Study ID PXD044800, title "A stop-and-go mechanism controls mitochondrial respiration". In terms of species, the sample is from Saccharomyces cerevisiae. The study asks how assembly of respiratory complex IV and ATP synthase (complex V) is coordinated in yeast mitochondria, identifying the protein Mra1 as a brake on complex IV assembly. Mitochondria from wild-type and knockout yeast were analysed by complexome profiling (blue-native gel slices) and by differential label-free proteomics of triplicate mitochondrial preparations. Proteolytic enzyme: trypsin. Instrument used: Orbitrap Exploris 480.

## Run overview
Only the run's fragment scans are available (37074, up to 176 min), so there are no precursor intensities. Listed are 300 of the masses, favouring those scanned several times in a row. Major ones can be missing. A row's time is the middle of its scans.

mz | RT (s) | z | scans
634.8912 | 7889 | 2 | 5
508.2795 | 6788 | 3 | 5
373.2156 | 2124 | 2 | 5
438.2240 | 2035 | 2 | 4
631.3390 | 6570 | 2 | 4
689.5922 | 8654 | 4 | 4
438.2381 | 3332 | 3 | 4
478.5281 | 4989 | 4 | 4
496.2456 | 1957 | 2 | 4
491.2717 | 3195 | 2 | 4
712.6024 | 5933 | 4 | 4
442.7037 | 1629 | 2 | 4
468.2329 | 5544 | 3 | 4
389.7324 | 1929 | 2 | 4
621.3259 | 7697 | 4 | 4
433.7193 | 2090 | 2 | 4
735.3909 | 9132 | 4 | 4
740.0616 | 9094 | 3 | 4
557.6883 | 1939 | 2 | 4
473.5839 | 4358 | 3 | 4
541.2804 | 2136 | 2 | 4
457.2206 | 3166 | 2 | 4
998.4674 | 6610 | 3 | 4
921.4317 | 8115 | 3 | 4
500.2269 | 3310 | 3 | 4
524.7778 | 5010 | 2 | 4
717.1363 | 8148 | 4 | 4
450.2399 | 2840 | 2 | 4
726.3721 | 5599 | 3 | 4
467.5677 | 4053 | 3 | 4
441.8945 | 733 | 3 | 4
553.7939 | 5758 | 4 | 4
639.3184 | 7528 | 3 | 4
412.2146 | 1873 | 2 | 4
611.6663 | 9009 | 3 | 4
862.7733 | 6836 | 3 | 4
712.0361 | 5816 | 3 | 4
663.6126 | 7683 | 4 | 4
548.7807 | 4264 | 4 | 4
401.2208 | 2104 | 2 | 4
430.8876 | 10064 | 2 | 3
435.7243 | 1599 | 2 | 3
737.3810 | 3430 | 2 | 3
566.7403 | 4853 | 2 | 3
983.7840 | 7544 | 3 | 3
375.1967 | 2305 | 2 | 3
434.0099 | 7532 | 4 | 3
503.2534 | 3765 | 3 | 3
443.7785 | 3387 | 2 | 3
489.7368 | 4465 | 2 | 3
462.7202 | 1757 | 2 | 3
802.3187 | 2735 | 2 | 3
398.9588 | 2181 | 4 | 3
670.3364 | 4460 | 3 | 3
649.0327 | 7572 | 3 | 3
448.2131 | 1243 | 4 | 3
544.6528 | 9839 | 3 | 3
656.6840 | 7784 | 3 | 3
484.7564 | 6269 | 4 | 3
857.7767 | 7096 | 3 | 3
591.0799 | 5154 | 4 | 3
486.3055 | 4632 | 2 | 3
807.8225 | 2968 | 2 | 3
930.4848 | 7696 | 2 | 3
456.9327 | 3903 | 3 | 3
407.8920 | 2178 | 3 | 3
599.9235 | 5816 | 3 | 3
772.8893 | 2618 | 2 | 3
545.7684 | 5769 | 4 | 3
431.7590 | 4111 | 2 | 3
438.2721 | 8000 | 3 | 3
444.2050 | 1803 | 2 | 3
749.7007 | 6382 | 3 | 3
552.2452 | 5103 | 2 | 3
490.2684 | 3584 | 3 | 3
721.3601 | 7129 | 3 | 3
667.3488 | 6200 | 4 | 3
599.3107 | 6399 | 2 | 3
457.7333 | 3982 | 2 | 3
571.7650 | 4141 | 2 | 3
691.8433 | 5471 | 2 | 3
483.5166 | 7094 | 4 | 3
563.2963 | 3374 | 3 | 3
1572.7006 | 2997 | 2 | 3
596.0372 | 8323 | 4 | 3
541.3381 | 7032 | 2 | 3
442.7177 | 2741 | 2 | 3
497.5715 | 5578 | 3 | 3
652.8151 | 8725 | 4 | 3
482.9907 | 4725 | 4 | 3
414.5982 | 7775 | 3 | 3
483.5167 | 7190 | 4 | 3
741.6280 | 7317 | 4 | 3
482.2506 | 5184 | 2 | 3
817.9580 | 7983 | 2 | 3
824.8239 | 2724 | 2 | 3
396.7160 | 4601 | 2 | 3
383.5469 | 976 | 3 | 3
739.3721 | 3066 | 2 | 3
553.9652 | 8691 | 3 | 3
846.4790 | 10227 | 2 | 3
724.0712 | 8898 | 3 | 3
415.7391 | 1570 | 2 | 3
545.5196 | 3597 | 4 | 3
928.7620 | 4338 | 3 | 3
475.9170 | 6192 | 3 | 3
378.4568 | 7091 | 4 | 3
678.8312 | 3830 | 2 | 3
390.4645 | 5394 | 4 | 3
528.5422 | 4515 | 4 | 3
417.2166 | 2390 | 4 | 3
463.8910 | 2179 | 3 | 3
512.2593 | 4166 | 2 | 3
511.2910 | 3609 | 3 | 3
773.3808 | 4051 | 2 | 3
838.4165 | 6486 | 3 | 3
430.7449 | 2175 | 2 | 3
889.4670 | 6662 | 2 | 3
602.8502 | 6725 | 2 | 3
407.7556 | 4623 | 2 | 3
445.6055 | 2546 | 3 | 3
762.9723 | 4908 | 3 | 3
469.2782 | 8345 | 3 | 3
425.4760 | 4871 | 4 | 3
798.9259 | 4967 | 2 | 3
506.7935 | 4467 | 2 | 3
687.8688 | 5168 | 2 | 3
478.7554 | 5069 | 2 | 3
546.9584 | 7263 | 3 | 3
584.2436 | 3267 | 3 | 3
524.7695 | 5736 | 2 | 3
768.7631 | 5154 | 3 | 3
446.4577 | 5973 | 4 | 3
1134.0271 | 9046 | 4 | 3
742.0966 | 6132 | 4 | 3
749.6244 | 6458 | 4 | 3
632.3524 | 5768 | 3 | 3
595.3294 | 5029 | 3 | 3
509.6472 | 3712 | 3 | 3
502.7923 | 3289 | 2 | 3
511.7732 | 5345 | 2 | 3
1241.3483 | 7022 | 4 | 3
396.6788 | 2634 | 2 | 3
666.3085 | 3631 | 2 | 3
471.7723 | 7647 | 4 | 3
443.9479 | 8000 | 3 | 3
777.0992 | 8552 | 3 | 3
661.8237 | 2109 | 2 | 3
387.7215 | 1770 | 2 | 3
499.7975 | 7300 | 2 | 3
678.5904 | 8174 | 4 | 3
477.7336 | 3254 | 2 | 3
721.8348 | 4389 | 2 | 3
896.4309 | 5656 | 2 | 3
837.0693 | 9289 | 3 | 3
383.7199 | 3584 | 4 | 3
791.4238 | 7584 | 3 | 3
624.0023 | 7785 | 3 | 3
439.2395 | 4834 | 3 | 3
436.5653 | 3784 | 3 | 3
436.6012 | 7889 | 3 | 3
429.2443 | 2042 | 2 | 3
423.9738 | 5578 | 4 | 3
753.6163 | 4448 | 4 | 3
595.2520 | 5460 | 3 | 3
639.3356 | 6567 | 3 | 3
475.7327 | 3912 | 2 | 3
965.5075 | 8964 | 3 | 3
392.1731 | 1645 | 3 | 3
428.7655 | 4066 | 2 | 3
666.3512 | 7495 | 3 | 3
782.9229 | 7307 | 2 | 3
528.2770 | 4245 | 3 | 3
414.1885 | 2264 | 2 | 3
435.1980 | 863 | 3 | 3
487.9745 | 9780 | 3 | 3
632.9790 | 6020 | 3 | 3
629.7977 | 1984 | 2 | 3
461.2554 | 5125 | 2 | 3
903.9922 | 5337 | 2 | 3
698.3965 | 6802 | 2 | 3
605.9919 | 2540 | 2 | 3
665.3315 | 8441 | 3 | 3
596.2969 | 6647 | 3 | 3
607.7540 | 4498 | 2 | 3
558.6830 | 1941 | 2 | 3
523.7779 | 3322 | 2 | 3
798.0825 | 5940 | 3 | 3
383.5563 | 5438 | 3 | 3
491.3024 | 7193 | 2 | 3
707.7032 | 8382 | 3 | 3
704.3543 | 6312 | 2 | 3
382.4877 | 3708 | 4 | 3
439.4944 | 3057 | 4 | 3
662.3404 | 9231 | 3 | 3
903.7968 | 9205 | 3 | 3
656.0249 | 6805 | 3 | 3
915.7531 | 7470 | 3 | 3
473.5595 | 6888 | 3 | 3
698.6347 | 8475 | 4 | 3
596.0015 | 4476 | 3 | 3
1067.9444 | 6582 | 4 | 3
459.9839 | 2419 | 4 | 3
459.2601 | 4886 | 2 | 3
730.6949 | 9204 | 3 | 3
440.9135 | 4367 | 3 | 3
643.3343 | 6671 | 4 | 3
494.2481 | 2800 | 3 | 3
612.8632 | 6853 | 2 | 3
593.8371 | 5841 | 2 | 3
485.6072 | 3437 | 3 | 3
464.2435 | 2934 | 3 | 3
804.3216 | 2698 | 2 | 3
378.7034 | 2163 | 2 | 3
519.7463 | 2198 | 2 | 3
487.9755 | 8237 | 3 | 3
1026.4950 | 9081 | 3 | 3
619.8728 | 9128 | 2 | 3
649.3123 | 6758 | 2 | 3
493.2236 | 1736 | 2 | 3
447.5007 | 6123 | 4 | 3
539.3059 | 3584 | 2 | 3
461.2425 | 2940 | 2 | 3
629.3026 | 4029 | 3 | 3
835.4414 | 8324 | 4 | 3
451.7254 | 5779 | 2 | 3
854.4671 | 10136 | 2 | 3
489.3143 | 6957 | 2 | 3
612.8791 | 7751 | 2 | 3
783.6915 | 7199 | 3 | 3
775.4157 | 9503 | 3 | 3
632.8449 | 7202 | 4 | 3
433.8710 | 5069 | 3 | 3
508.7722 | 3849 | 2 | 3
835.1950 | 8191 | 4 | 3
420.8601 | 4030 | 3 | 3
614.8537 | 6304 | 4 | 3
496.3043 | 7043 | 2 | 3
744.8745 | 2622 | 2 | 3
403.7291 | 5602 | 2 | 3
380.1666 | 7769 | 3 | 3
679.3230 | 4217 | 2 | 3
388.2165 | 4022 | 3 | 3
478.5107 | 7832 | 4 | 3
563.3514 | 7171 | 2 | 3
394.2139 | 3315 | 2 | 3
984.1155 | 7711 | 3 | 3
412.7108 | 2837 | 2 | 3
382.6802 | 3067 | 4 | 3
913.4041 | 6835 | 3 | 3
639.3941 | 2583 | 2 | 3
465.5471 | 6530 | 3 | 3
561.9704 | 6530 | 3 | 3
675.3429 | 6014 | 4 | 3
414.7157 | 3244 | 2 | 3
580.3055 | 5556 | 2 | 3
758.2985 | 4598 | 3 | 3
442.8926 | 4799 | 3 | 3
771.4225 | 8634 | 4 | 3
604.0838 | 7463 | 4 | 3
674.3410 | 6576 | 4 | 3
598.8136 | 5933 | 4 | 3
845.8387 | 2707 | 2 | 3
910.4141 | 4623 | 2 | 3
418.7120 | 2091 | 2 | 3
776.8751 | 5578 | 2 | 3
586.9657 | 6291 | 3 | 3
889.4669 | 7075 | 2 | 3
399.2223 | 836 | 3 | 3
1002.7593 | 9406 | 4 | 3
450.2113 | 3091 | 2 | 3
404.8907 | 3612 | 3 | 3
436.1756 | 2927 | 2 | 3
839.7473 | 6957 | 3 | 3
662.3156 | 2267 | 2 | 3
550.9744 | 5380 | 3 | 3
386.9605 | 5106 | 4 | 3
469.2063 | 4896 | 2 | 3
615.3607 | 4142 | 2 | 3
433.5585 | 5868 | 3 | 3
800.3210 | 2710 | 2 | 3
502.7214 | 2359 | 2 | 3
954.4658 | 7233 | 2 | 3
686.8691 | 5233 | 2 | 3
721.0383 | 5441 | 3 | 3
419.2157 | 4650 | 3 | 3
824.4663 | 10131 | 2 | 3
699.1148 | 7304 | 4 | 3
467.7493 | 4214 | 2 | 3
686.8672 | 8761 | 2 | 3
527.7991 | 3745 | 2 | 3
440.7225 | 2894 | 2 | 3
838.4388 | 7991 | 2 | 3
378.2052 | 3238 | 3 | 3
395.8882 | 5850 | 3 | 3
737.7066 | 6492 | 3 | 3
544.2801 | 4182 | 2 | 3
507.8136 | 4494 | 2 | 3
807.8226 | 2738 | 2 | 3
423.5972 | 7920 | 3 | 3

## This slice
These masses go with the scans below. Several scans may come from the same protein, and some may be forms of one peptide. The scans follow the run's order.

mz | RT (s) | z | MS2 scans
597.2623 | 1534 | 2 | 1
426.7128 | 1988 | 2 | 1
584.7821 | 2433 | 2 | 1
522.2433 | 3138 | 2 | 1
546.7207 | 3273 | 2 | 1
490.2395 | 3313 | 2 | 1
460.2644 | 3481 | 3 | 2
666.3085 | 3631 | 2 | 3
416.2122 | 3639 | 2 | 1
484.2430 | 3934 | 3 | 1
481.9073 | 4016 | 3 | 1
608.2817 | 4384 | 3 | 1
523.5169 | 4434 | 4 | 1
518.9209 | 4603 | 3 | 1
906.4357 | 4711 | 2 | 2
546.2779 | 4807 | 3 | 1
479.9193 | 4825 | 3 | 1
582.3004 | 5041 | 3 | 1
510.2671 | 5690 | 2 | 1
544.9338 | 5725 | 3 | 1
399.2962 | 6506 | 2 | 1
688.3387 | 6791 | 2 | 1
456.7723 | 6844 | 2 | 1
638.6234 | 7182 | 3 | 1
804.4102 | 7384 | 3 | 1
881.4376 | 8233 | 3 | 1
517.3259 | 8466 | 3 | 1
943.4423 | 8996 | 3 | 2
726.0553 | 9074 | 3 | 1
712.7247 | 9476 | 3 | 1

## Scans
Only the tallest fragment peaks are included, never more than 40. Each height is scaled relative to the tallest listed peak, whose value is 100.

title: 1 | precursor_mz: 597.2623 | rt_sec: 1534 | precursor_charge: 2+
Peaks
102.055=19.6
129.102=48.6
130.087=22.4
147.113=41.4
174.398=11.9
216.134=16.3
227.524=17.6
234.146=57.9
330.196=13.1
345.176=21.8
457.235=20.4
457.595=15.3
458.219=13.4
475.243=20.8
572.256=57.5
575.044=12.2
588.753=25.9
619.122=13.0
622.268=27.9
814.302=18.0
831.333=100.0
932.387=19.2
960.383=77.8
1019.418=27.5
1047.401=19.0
Labelled peaks: immonium E (102.055) | y1-H2O (129.102) | y1-NH3 (130.087) | y1 (147.113) | y2-H2O (216.134) | y2 (234.146) | y3-H2O (345.176) | b3 (457.235) | b4 (572.256) | precursor-NH3^2 (588.753) | y6 (622.268) | b7-NH3 (814.302) | b7 (831.333) | a8 (932.387) | b8 (960.383) | y9-H2O (1019.418) | b9 (1047.401)
Best match: RWNN[Deamidated]GSDESK
Probability: 0.98
Could also be: none
Source protein: ATP synthase subunit alpha, mitochondrial (ATP1, P07251)

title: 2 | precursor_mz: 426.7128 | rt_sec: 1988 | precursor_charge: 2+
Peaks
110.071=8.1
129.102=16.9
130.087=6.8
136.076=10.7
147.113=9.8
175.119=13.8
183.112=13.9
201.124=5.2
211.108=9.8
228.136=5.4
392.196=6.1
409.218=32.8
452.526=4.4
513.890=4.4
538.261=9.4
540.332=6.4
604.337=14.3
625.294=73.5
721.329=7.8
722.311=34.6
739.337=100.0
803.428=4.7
Labelled peaks: immonium Y (136.076) | y1 (175.119) | b2-NH3 (211.108) | b2 (228.136) | y3-NH3 (392.196) | y3 (409.218) | y4 (538.261) | y5 (625.294) | y6-H2O (721.329) | y6-NH3 (722.311) | y6 (739.337)
Best match: INSEYAR
Probability: 0.99
Could also be: none
Source protein: ABC1 family protein MCP2 (MCP2, Q06567)

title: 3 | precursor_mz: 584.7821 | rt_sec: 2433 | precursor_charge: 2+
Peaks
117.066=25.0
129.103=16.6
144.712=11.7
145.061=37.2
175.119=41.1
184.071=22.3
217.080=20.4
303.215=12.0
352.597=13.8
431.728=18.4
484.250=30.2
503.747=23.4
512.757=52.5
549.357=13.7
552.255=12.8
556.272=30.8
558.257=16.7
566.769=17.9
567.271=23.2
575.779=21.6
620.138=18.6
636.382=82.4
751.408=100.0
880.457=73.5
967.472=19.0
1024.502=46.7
Labelled peaks: a2 (117.066) | b2 (145.061) | y1 (175.119) | b3-H2O (184.071) | int(SE) (217.080) | y2 (303.215) | y7-H2O^2 (431.728) | y8^2 (484.250) | y9-H2O^2 (503.747) | y9^2 (512.757) | y4 (549.357) | y10^2 (556.272) | precursor-H2O^2 (575.779) | y5 (636.382) | y6 (751.408) | y7 (880.457) | y8 (967.472) | y9 (1024.502)
Best match: GSGSEDSFVKR
Probability: 0.99
Could also be: none
Source protein: F(1)-ATPase inhibitor IF(1), mitochondrial (INH1, P01097)

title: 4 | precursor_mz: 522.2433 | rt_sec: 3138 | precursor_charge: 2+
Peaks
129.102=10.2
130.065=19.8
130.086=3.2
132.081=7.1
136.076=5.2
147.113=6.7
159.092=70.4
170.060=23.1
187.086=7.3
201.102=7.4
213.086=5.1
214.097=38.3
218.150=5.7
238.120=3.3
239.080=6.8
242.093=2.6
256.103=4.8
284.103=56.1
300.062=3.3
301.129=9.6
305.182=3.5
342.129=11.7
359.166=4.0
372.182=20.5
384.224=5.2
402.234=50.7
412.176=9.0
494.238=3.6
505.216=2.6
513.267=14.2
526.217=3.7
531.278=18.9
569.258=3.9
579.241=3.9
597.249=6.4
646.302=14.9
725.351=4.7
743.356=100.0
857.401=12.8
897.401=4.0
Labelled peaks: y1-H2O (129.102) | y1-NH3 (130.086) | y1 (147.113) | immonium W (159.092) | int(PD) (213.086) | y2 (218.150) | b2-NH3 (284.103) | b2 (301.129) | y3 (305.182) | int(PDE) (342.129) | y7^2 (372.182) | y4-H2O (384.224) | y4 (402.234) | y5-H2O (513.267) | int(PDEPS) (526.217) | y5 (531.278) | int(PDEPSA) (597.249) | y6 (646.302) | y7-H2O (725.351) | y7 (743.356) | y8 (857.401)
Best match: WNPDEPSAK
Probability: 0.99
Could also be: none
Source protein: Succinate dehydrogenase [ubiquinone] iron-sulfur subunit, mitochondrial (SDH2, P21801)

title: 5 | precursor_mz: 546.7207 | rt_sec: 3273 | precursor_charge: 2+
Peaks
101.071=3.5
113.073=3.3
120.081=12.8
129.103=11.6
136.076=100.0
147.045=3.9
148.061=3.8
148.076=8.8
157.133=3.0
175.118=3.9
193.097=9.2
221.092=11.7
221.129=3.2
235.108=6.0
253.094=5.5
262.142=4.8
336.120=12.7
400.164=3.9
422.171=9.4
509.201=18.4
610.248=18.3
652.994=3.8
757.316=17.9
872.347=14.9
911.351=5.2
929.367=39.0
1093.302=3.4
Labelled peaks: immonium F (120.081) | y1-H2O (129.103) | immonium Y (136.076) | a2 (193.097) | b2 (221.092) | y2 (262.142) | b3 (336.120) | y3 (422.171) | y4 (509.201) | y5 (610.248) | y6 (757.316) | y7 (872.347) | y8-H2O (911.351) | y8 (929.367)
Best match: YGDFTSC[Carbamidomethyl]DK
Probability: 0.99
Could also be: none
Source protein: Early meiotic induction protein 1 (EMI1, Q04406)

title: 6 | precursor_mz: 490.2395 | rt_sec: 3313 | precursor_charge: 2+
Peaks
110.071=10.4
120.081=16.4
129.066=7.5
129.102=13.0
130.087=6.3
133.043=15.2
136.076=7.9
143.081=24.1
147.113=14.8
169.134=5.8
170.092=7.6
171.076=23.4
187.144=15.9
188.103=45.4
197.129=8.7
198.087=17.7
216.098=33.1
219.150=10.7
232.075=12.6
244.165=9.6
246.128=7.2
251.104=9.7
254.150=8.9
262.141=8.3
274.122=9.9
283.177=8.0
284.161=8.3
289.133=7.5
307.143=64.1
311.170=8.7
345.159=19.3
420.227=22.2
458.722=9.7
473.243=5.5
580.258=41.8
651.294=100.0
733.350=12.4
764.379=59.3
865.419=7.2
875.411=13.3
Labelled peaks: y1-H2O (129.102) | y1-NH3 (130.087) | immonium C(cam) (133.043) | y1 (147.113) | a2 (188.103) | b2-H2O (198.087) | b2 (216.098) | int(AC[Carbamidomethyl]) (232.075) | int(C[Carbamidomethyl]I-CO) (246.128) | int(C[Carbamidomethyl]I) (274.122) | y2-H2O (289.133) | y2 (307.143) | b3-H2O (311.170) | int(LAC[Carbamidomethyl]) (345.159) | y3 (420.227) | y4 (580.258) | y5 (651.294) | y6 (764.379) | y7 (865.419)
Best match: NTLAC[Carbamidomethyl]IC[Carbamidomethyl]K
Probability: 0.99
Could also be: none
Source protein: Succinate dehydrogenase [ubiquinone] iron-sulfur subunit, mitochondrial (SDH2, P21801)

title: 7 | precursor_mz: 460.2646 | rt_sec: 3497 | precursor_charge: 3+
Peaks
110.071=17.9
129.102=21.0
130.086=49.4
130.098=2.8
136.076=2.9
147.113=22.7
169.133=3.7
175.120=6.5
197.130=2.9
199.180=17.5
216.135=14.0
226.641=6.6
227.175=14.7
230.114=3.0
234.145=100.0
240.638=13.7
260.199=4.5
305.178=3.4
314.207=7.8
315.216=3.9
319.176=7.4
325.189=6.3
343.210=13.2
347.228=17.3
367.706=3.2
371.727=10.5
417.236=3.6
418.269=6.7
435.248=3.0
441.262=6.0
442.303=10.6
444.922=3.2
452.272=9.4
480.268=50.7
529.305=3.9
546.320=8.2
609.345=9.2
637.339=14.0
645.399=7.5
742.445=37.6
Labelled peaks: immonium H (110.071) | y1-H2O (129.102) | y1-NH3 (130.086) | y1 (147.113) | y2 (260.199) | b5^2 (319.176) | int(PVQ) (325.189) | b6^2 (367.706) | y7^2 (371.727) | b7^2 (417.236) | y4 (418.269) | y5-NH3 (529.305) | y5 (546.320) | a5 (609.345) | b5 (637.339) | y6 (645.399) | y7 (742.445)
Best match: R[Methyl]SVHE[Methyl]PVQTGLK
Probability: 0.70
Could also be: none
Source protein: ATP synthase subunit alpha, mitochondrial (ATP1, P07251), if the peptide is right

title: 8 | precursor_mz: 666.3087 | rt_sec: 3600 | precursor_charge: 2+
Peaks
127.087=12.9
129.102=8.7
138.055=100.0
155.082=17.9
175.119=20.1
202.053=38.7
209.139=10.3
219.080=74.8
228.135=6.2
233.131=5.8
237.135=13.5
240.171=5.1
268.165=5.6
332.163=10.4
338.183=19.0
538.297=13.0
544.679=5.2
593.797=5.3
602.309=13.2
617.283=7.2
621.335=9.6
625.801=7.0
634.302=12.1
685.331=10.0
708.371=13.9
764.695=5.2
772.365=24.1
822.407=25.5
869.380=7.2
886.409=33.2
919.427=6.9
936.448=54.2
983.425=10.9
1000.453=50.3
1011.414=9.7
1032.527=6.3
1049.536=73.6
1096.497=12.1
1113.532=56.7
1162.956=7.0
Labelled peaks: b2-CH4SO (155.082) | y1 (175.119) | b2 (219.080) | int(LN) (228.135) | b3-CH4SO (268.165) | b3 (332.163) | y2 (338.183) | y4 (538.297) | y5-CH4SO (621.335) | y5 (685.331) | y6-CH4SO (708.371) | y6 (772.365) | y7-CH4SO (822.407) | y7-NH3 (869.380) | y7 (886.409) | y8-CH4SO (936.448) | y8-NH3 (983.425) | y8 (1000.453) | y9-CH4SO (1049.536) | y9-NH3 (1096.497) | y9 (1113.532)
Best match: AM[Oxidation]LNNSM[Oxidation]SLYR
Probability: 0.99
Could also be: none
Source protein: Succinate dehydrogenase [ubiquinone] iron-sulfur subunit, mitochondrial (SDH2, P21801)

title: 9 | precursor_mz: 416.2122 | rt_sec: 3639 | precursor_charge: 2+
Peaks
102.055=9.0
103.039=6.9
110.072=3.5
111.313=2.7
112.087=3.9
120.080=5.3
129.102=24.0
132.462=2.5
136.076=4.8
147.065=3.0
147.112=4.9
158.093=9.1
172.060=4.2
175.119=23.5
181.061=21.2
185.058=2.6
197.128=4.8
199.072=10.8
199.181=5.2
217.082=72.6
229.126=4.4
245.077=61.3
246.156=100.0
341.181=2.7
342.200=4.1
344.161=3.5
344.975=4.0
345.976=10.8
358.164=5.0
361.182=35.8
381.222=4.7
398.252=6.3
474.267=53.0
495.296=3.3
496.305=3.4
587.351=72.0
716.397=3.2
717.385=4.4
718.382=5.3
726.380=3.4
Labelled peaks: immonium E (102.055) | immonium R-NH3 (112.087) | y1-NH3 (158.093) | y1 (175.119) | a2 (217.082) | y2-NH3 (229.126) | b2 (245.077) | y2 (246.156) | int(LLD) (342.200) | b3 (358.164) | y3 (361.182) | y4 (474.267) | y5 (587.351) | y6 (716.397)
Best match: DELLDAR
Probability: 0.99
Could also be: none
Source protein: PUP1 protein homolog (YIL077C, P40508)

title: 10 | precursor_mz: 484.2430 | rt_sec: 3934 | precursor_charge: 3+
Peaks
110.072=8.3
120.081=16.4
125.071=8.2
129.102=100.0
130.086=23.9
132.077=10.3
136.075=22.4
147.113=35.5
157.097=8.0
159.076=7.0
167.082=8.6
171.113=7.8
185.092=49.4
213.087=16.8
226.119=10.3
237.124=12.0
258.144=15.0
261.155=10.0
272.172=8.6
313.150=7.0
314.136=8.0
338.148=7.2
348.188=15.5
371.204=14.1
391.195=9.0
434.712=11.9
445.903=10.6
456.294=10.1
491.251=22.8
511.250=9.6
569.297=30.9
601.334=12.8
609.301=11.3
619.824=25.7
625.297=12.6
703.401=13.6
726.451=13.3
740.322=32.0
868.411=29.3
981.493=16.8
Labelled peaks: y1-H2O (129.102) | y1-NH3 (130.086) | immonium Y (136.075) | y1 (147.113) | int(GV) (157.097) | int(TG) (159.076) | a2 (185.092) | b2 (213.087) | int(TGV) (258.144) | y2 (261.155) | y5^2 (313.150) | b3 (314.136) | y3 (348.188) | y7^2 (434.712) | y12^3 (445.903) | y8^2 (491.251) | y4 (511.250) | y10^2 (569.297) | y11^2 (619.824) | y5 (625.297) | y6 (740.322) | y7 (868.411) | y8 (981.493)
Best match: DPTGVLKDNYSNK
Probability: 0.99
Could also be: none
Source protein: PUP1 protein homolog (YIL077C, P40508)

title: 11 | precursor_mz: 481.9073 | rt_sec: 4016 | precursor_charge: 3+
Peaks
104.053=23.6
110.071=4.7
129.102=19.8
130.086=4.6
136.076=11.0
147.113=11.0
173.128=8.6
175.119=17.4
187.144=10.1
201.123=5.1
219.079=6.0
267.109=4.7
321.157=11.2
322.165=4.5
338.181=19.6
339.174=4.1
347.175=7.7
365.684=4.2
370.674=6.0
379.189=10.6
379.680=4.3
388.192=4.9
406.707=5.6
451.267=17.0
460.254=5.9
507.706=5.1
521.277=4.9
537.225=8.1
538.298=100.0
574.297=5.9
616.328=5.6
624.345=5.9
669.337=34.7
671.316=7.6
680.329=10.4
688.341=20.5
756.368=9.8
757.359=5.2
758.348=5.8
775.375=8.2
Relative to scan 8, the neutral mass is about 112.10 Da heavier. Recurring here: scan 8's y1, y2 and y4.
Labelled peaks: immonium M (104.053) | immonium Y (136.076) | int(SL-CO) (173.128) | y1 (175.119) | int(SL) (201.123) | int(AM[Oxidation]) (219.079) | y2-NH3 (321.157) | y2 (338.181) | b3 (347.175) | b7-H2O^2 (379.189) | b7-NH3^2 (379.680) | b7^2 (388.192) | y3 (451.267) | b4 (460.254) | y4-NH3 (521.277) | y4 (538.298) | b5 (574.297) | b6-CH4SO (624.345) | y5 (669.337) | b6-NH3 (671.316) | b6 (688.341) | y6 (756.368) | b7-H2O (757.359) | b7-NH3 (758.348) | b7 (775.375)
Best match: KAM[Oxidation]LNNSMSLYR
Probability: 0.99
Could also be: none
Source protein: Succinate dehydrogenase [ubiquinone] iron-sulfur subunit, mitochondrial (SDH2, P21801)

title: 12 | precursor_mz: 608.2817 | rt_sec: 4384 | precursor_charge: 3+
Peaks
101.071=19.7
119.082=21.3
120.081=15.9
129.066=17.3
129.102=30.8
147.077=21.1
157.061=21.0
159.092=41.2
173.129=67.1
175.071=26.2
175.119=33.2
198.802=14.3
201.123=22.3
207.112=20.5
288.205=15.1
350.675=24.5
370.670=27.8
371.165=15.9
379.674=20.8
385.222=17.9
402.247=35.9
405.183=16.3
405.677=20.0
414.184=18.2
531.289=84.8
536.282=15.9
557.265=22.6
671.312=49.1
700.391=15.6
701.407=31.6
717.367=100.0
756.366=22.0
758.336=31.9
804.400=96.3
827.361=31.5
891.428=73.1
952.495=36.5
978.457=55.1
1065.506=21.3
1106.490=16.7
Labelled peaks: int(SS-CO) (147.077) | int(SS-H2O) (157.061) | immonium W (159.092) | int(SS) (175.071) | y1 (175.119) | y2 (288.205) | y5-NH3^2 (350.675) | b7-H2O^2 (370.670) | b7-NH3^2 (371.165) | b7^2 (379.674) | b3 (385.222) | y3 (402.247) | b8-H2O^2 (414.184) | y4 (531.289) | b5 (557.265) | b6 (671.312) | y5 (717.367) | b7 (758.336) | y6 (804.400) | b8-H2O (827.361) | y7 (891.428) | y8 (978.457) | y9 (1065.506) | b11 (1106.490)
Best match: IRN[Deamidated]GDNSSSSSWENIR
Probability: 0.90
Could also be: none
Source protein: PUP1 protein homolog (YIL077C, P40508)

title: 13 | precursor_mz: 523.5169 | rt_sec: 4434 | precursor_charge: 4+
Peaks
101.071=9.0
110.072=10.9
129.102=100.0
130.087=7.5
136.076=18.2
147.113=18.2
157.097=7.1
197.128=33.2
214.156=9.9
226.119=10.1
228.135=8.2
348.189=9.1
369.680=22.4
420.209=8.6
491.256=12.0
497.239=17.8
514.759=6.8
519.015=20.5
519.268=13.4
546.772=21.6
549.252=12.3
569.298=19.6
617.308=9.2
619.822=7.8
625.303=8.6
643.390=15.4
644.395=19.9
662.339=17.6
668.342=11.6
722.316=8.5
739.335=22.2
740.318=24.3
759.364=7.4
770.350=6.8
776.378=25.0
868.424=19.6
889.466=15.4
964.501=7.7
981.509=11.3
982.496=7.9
Against scan 10, the neutral mass is about 640.33 Da heavier. Recurring here: scan 10's y3, y5, y6, y7, y8, y8^2, y10^2 and y11^2.
Labelled peaks: a1 (101.071) | y1-H2O (129.102) | y1-NH3 (130.087) | immonium Y (136.076) | y1 (147.113) | int(GV) (157.097) | a2 (214.156) | int(LN) (228.135) | y3 (348.189) | b6-H2O^2 (369.680) | y8^2 (491.256) | b9-H2O^2 (497.239) | precursor-H2O^4 (519.015) | precursor-NH3^4 (519.268) | b10-H2O^2 (546.772) | y10^2 (569.298) | y16^3 (617.308) | y11^2 (619.822) | y5 (625.303) | y12^2 (668.342) | y6-H2O (722.316) | b6-NH3 (739.335) | y6 (740.318) | y7 (868.424) | y8 (981.509)
Best match: QLNERDPTGVLKDNYSNK
Probability: 0.99
Could also be: none
Source protein: PUP1 protein homolog (YIL077C, P40508)

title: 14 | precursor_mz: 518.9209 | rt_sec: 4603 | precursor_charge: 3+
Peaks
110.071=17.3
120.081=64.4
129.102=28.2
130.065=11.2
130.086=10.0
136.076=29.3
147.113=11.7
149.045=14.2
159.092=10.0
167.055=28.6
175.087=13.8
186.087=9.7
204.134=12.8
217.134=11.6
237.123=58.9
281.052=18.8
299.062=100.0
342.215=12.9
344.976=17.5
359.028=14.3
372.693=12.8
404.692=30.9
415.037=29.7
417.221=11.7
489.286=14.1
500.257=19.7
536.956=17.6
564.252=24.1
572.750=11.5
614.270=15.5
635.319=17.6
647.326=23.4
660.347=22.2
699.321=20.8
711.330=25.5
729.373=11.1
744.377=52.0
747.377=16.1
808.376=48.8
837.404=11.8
Labelled peaks: immonium F (120.081) | b4 (342.215) | y6-CH4SO^2 (372.693) | y6^2 (404.692) | y3 (417.221) | b5 (489.286) | y4-CH4SO (500.257) | y4 (564.252) | y5-CH4SO (647.326) | b7 (660.347) | y5 (711.330) | b8-H2O (729.373) | y6-CH4SO (744.377) | b8 (747.377) | y6 (808.376)
Best match: KGGVFNGSPFM[Oxidation]NQR
Probability: 0.99
Could also be: none
Source protein: PUP1 protein homolog (YIL077C, P40508)

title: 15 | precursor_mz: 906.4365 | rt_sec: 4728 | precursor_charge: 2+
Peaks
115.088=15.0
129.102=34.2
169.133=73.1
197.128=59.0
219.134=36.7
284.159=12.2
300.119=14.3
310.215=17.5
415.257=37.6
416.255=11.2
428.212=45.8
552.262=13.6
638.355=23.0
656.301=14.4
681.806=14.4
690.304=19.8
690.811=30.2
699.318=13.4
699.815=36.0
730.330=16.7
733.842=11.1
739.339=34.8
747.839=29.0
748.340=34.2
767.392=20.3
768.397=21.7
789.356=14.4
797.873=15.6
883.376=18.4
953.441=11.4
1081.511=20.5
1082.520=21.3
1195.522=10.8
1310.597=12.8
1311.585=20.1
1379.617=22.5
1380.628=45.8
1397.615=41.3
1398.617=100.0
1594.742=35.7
Labelled peaks: y2 (219.134) | int(SPV) (284.159) | int(SPD) (300.119) | int(PVL) (310.215) | y4 (415.257) | b4 (428.212) | b6 (638.355) | b13-H2O^2 (690.304) | b13-NH3^2 (690.811) | b13^2 (699.318) | b14-NH3^2 (739.339) | b14^2 (747.839) | b14^2 M+1 (748.340) | b7 (767.392) | b9 (953.441) | b10 (1081.511) | b10 M+1 (1082.520) | b12 (1310.597) | b13-H2O (1379.617) | b13 (1397.615)
Best match: KSPDPIEGEQNDSPVLS
Probability: 0.99
Could also be: none
Source protein: PUP1 protein homolog (YIL077C, P40508)

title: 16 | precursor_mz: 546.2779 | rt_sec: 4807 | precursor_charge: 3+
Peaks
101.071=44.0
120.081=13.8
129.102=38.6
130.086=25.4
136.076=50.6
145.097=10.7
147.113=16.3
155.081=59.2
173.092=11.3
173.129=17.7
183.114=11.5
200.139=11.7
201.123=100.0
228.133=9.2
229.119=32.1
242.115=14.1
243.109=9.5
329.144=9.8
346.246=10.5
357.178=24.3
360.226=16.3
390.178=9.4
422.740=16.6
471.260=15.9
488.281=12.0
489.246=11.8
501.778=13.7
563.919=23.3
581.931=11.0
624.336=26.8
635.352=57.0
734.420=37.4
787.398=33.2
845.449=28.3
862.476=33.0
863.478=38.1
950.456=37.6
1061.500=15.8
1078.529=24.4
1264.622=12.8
Labelled peaks: immonium Q (101.071) | y1-H2O (129.102) | y1-NH3 (130.086) | immonium Y (136.076) | y1 (147.113) | a2 (173.129) | b2-H2O (183.114) | b2 (201.123) | y3 (346.246) | y5 (624.336) | y6 (787.398) | y7 (950.456) | y8-NH3 (1061.500) | y8 (1078.529) | y10 (1264.622)
Best match: LSTASVQYYYDAKK
Probability: 0.99
Could also be: none
Source protein: MICOS subunit MIC26 (MIC26, P50087)

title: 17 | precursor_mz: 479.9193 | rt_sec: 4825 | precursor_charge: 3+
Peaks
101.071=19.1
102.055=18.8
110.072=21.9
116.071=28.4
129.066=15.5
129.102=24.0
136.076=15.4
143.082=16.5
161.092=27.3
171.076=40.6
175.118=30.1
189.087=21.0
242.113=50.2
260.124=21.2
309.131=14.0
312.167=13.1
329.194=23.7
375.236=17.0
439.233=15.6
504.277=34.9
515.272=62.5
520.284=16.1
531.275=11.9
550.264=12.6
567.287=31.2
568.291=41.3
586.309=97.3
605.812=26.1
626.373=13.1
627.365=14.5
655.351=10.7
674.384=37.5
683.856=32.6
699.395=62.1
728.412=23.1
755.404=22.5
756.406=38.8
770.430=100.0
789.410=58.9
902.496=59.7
Labelled peaks: a2 (101.071) | immonium E (102.055) | immonium H (110.072) | b2 (129.066) | y1 (175.118) | int(NGH) (309.131) | y3 (375.236) | y4 (504.277) | y9^2 (520.284) | y11^2 (605.812) | y12^2 (655.351) | y6 (674.384) | y13^2 (683.856) | y7 (789.410) | y8 (902.496)
Best match: AGVNGHLDGIELSR
Probability: 0.99
Could also be: none
Source protein: ATP synthase subunit alpha, mitochondrial (ATP1, P07251)

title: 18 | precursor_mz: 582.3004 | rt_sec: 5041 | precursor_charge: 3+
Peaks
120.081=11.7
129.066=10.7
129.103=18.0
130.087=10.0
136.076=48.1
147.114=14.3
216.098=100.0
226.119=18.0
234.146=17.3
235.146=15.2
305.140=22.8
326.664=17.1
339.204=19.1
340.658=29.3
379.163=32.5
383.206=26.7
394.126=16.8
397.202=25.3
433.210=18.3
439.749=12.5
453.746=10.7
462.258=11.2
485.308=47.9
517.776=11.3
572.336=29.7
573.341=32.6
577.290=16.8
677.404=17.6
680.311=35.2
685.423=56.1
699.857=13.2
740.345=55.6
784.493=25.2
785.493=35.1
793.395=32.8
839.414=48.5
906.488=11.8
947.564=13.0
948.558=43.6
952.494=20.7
Labelled peaks: y1-H2O (129.103) | y1-NH3 (130.087) | immonium Y (136.076) | y1 (147.114) | y2 (234.146) | b5^2 (305.140) | b6^2 (340.658) | int(YDD) (394.126) | b7^2 (397.202) | b8^2 (453.746) | y4 (462.258) | y5 (577.290) | b6 (680.311) | y6 (740.345) | b7 (793.395) | y7 (839.414) | b8 (906.488) | y8 (952.494)
Best match: DNGK[Carbamidomethyl]HALIVYDDLSK
Probability: 0.45
Could also be: DNGKH[Carbamidomethyl]ALIVYDDLSK 0.20
Source protein: ATP synthase subunit alpha, mitochondrial (ATP1, P07251), if the peptide is right

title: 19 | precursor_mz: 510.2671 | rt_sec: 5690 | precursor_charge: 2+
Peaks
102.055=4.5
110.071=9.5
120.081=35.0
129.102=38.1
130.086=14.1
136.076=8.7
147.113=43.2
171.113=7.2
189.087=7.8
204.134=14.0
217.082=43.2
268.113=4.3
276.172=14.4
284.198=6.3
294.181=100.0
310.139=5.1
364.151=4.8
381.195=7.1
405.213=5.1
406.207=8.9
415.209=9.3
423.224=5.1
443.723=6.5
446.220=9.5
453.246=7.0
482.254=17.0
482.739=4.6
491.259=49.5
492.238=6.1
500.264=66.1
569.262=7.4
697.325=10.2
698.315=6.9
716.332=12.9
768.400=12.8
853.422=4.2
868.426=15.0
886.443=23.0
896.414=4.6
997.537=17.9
Labelled peaks: -
Best match: not identified

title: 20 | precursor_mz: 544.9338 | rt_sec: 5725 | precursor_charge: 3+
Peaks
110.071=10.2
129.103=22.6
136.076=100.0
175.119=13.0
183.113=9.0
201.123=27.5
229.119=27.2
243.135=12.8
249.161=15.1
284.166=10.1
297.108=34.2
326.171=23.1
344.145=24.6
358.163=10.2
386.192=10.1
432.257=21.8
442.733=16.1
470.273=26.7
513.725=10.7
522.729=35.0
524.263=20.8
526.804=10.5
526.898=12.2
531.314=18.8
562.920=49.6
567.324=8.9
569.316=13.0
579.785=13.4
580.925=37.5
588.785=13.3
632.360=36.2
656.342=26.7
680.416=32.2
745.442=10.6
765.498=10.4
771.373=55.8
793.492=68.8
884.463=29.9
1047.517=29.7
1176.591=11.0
Labelled peaks: immonium H (110.071) | immonium Y (136.076) | y1 (175.119) | a2 (201.123) | b2 (229.119) | int(LE) (243.135) | b3 (344.145) | int(DLE) (358.163) | y7^2 (386.192) | y4 (432.257) | y8^2 (442.733) | y9^2 (524.263) | y5 (569.316) | y10-H2O^2 (579.785) | y10^2 (588.785) | y6 (656.342) | y7 (771.373) | y8 (884.463) | y9 (1047.517)
Best match: LDDLEYIDSHGISR
Probability: 0.99
Could also be: none
Source protein: ABC1 family protein MCP2 (MCP2, Q06567)

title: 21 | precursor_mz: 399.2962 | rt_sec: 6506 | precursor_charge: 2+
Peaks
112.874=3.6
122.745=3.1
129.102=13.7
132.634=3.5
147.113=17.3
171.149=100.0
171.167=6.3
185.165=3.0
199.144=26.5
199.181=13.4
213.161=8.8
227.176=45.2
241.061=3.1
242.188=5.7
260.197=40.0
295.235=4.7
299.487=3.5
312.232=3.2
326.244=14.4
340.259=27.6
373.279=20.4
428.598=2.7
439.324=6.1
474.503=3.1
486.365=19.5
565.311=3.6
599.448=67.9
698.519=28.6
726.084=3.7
Labelled peaks: y1-H2O (129.102) | y1 (147.113) | a2 (171.149) | int(VL-CO) (185.165) | b2 (199.144) | int(LL-CO) (199.181) | int(VL) (213.161) | int(LL) (227.176) | y2-H2O (242.188) | y2 (260.197) | b3 (312.232) | int(VLL) (326.244) | int(LLI) (340.259) | y3 (373.279) | y4 (486.365) | y5 (599.448) | y6 (698.519)
Best match: VVLLILK
Probability: 0.99
Could also be: none
Source protein: ABC1 family protein MCP2 (MCP2, Q06567)

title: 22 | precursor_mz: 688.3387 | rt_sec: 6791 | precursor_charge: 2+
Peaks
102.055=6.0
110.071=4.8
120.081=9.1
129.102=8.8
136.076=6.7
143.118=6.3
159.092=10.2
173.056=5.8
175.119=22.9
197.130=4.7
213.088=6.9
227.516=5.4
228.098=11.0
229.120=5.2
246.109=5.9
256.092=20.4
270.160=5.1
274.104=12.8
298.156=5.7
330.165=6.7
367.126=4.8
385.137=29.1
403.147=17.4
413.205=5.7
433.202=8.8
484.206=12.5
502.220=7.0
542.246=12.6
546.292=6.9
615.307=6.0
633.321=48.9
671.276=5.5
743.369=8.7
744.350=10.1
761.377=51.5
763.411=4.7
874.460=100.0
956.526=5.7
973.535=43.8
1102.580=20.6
Labelled peaks: immonium E (102.055) | b2 (173.056) | y1 (175.119) | int(EV) (229.120) | a3 (246.109) | b3-H2O (256.092) | b3 (274.104) | int(TEV) (330.165) | b4-H2O (385.137) | b4 (403.147) | y3 (433.202) | b5-H2O (484.206) | b5 (502.220) | y4 (546.292) | b6 (615.307) | y5 (633.321) | b7 (743.369) | y6-NH3 (744.350) | y6 (761.377) | y7 (874.460) | y8 (973.535) | y9 (1102.580)
Best match: DGTEVLQSIE[Methyl]DR
Probability: 0.60
Could also be: DGTEVLQSIED[Methyl]R 0.30
Source protein: Succinate dehydrogenase [ubiquinone] iron-sulfur subunit, mitochondrial (SDH2, P21801)

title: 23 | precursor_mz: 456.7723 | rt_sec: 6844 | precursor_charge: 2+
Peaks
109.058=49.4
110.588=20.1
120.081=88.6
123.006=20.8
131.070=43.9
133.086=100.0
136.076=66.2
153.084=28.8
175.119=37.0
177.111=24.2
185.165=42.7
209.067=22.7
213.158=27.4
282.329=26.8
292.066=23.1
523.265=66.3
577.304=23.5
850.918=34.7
Labelled peaks: -
Best match: none found

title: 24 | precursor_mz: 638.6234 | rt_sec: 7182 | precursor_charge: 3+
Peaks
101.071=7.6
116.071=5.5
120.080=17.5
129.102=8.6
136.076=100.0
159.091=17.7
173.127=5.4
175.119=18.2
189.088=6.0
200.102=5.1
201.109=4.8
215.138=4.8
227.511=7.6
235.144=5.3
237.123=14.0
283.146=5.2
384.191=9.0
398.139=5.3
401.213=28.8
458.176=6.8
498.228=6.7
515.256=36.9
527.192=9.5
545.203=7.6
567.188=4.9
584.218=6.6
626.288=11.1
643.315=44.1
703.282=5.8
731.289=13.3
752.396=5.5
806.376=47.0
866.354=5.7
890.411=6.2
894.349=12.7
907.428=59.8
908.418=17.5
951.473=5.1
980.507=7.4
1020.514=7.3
Labelled peaks: immonium Q (101.071) | immonium F (120.080) | immonium Y (136.076) | immonium W (159.091) | y1 (175.119) | y3^2 (201.109) | int(IT) (215.138) | y3-NH3 (384.191) | int(SM[Oxidation]Y) (398.139) | y3 (401.213) | int(M[Oxidation]YF) (458.176) | y4-NH3 (498.228) | y4 (515.256) | int(SM[Oxidation]YF) (545.203) | b4 (584.218) | y5-NH3 (626.288) | y5 (643.315) | b5 (731.289) | y6 (806.376) | a6 (866.354) | y7-NH3 (890.411) | b6 (894.349) | y7 (907.428) | y8 (1020.514)
Best match: WSM[Oxidation]YFYITYQNPER
Probability: 0.99
Could also be: none
Source protein: PUP1 protein homolog (YIL077C, P40508)

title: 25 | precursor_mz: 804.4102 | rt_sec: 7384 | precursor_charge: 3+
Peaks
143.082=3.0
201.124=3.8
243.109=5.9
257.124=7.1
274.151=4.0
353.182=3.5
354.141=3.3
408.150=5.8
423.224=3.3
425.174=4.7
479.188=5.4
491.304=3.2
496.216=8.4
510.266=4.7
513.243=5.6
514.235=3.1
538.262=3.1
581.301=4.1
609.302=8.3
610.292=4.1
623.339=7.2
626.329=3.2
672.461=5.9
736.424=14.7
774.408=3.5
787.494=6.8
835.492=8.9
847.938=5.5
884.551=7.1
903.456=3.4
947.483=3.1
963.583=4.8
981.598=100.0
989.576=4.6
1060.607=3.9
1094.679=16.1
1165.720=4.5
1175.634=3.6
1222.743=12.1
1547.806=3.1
Labelled peaks: a2 (201.124) | b4-H2O (353.182) | y14^2 (774.408) | y15^2 (847.938) | y16-NH3^2 (903.456) | y17^2 (947.483) | y8 (989.576) | y9 (1060.607) | y10 (1175.634) | y14 (1547.806)
Best match: EVAAFAQFGSDLDASTK[Carbamidomethyl]QTLVR
Probability: 0.35
Could also be: none
Source protein: ATP synthase subunit alpha, mitochondrial (ATP1, P07251), if the peptide is right

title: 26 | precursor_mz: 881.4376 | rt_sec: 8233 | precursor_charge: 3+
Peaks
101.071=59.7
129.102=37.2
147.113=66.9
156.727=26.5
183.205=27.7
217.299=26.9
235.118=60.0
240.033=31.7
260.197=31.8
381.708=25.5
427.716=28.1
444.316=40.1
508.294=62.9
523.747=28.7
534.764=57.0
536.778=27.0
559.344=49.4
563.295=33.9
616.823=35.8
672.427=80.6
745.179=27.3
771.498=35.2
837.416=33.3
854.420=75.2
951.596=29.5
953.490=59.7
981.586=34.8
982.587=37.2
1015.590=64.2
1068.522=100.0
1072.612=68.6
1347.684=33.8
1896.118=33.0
Labelled peaks: immonium Q (101.071) | y1-H2O (129.102) | y1 (147.113) | b2 (235.118) | y2 (260.197) | b7^2 (427.716) | y4 (444.316) | y9^2 (508.294) | b9^2 (534.764) | y5 (559.344) | b5 (563.295) | y11^2 (616.823) | y6 (672.427) | y7 (771.498) | b7 (854.420) | y9-CH4SO (951.596) | b8 (953.490) | y9 (1015.590) | b9 (1068.522) | y10 (1072.612) | y12 (1347.684)
Best match: PHLQSYQVDLNDC[Carbamidomethyl]GPM[Oxidation]VLDALLK
Probability: 0.95
Could also be: PHLQSYQVDLNDC[Carbamidomethyl]GP[Oxidation]MVLDALLK 0.05
Source protein: Succinate dehydrogenase [ubiquinone] iron-sulfur subunit, mitochondrial (SDH2, P21801)

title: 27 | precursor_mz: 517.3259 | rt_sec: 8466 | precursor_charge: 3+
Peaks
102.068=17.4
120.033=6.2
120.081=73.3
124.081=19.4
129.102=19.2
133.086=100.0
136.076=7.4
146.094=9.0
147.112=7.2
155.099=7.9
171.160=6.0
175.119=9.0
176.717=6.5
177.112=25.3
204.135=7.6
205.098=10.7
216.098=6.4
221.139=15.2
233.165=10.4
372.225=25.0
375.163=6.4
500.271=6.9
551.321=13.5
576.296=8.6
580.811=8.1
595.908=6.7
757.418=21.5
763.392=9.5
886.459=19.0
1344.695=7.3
Labelled peaks: -
Best match: none found

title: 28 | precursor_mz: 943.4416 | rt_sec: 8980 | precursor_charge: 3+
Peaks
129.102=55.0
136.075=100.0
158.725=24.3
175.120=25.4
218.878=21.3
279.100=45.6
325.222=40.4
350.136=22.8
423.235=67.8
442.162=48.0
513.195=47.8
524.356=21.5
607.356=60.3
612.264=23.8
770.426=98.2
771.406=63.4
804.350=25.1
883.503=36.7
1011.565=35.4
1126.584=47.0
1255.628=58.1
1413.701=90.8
Labelled peaks: -
Best match: unassigned

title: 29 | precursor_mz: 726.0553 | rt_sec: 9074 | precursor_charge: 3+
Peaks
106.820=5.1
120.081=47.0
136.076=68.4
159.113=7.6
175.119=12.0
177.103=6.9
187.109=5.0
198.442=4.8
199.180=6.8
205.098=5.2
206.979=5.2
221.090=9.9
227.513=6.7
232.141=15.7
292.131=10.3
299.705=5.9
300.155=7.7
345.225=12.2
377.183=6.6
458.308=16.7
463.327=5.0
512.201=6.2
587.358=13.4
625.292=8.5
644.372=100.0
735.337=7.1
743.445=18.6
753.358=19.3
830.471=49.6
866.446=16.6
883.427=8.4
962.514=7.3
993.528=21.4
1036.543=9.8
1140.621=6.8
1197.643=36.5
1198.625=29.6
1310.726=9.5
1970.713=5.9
Labelled peaks: immonium F (120.081) | immonium Y (136.076) | int(SV-CO) (159.113) | y1 (175.119) | int(GF-CO) (177.103) | int(SV) (187.109) | int(GF) (205.098) | b2 (221.090) | y2 (232.141) | b3 (292.131) | int(GEI) (300.155) | y3 (345.225) | y4 (458.308) | y5 (587.358) | b6 (625.292) | y6 (644.372) | b7-H2O (735.337) | y7 (743.445) | b7 (753.358) | y8 (830.471) | b8 (866.446) | b9-NH3 (962.514) | y9 (993.528) | b10 (1036.543) | y10 (1140.621) | y11 (1197.643) | y12 (1310.726)
Best match: YGAYGIQLIGFYSVGEIIGR
Probability: 0.99
Could also be: none
Source protein: ATP synthase subunit g, mitochondrial (ATP20, Q12233)

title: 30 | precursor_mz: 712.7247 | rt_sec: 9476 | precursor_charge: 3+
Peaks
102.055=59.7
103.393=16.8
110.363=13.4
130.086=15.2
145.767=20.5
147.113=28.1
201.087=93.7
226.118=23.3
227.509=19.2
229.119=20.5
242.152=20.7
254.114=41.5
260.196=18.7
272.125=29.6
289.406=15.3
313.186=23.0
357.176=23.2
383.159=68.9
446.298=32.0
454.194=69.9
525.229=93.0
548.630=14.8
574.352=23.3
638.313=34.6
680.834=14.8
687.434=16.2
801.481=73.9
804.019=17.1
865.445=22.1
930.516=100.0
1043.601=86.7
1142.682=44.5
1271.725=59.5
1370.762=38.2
Labelled peaks: a1 (102.055) | y1-NH3 (130.086) | y1 (147.113) | b2 (201.087) | b3-H2O (254.114) | y2 (260.196) | b3 (272.125) | int(AIQ) (313.186) | int(LEN) (357.176) | b4-H2O (383.159) | y4 (446.298) | b5-H2O (454.194) | b6-H2O (525.229) | y5 (574.352) | b7-H2O (638.313) | y6 (687.434) | y7 (801.481) | b9-H2O (865.445) | y8 (930.516) | y9 (1043.601) | y10 (1142.682)
Best match: EAAEAAIQVE[Dehydrated]VLENLQSVLK
Probability: 0.45
Could also be: EAAE[Dehydrated]AAIQVEVLENLQSVLK 0.20
Source protein: ATP synthase subunit delta, mitochondrial (ATP16, Q12165), if the peptide is right

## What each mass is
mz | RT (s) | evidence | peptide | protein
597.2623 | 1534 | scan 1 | RWNN[Deamidated]GSDESK | ATP1
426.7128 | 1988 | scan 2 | INSEYAR | MCP2
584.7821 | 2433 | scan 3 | GSGSEDSFVKR | INH1
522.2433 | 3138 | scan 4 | WNPDEPSAK | SDH2
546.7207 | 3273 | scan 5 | YGDFTSC[Carbamidomethyl]DK | EMI1
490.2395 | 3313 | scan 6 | NTLAC[Carbamidomethyl]IC[Carbamidomethyl]K | SDH2
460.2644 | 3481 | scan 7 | R[Methyl]SVHE[Methyl]PVQTGLK (uncertain) | ATP1, if the peptide is right
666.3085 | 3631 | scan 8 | AM[Oxidation]LNNSM[Oxidation]SLYR | SDH2
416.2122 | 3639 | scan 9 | DELLDAR | YIL077C
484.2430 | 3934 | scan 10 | DPTGVLKDNYSNK | YIL077C
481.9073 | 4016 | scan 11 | KAM[Oxidation]LNNSMSLYR | SDH2
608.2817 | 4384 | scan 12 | IRN[Deamidated]GDNSSSSSWENIR | YIL077C
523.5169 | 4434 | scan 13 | QLNERDPTGVLKDNYSNK | YIL077C
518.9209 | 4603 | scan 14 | KGGVFNGSPFM[Oxidation]NQR | YIL077C
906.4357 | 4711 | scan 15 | KSPDPIEGEQNDSPVLS | YIL077C
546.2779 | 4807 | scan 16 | LSTASVQYYYDAKK | MIC26
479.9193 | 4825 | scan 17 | AGVNGHLDGIELSR | ATP1
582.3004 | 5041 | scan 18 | DNGK[Carbamidomethyl]HALIVYDDLSK (only a guess) | ATP1, if the peptide is right
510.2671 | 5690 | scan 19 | unknown | -
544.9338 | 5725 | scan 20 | LDDLEYIDSHGISR | MCP2
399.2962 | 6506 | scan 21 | VVLLILK | MCP2
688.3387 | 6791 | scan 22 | DGTEVLQSIE[Methyl]DR (site uncertain) | SDH2
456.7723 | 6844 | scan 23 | unknown | -
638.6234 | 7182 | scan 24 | WSM[Oxidation]YFYITYQNPER | YIL077C
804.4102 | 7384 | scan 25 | EVAAFAQFGSDLDASTK[Carbamidomethyl]QTLVR (only a guess) | ATP1, if the peptide is right
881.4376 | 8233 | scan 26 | PHLQSYQVDLNDC[Carbamidomethyl]GPM[Oxidation]VLDALLK (site uncertain) | SDH2
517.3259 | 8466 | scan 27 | unknown | -
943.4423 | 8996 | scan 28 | unknown | -
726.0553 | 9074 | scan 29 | YGAYGIQLIGFYSVGEIIGR | ATP20
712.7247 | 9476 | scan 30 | EAAEAAIQVE[Dehydrated]VLENLQSVLK (only a guess) | ATP16, if the peptide is right

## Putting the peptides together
- Scans 1 and 17: 2 peptides of ATP synthase subunit alpha, mitochondrial (ATP1, P07251). These scans cover residues 225-234 and 484-497 of its 545 residues. Scans 7, 18 and 25 may belong here too.
- Scans 2, 20 and 21: 3 peptides of ABC1 family protein MCP2 (MCP2, Q06567). These scans cover residues 306-319, 473-479 and 520-526 of its 569 residues.
- Scans 4, 6, 8, 11, 22 and 26: 6 peptides of Succinate dehydrogenase [ubiquinone] iron-sulfur subunit, mitochondrial (SDH2, P21801). These scans cover residues 41-72, 103-110, 159-170 and 224-235 of its 266 residues.
- Scans 9, 10, 12, 13, 14, 15 and 24: 7 peptides of PUP1 protein homolog (YIL077C, P40508). These scans cover residues 43-49, 122-139, 177-190, 204-217, 229-245 and 250-265 of its 320 residues.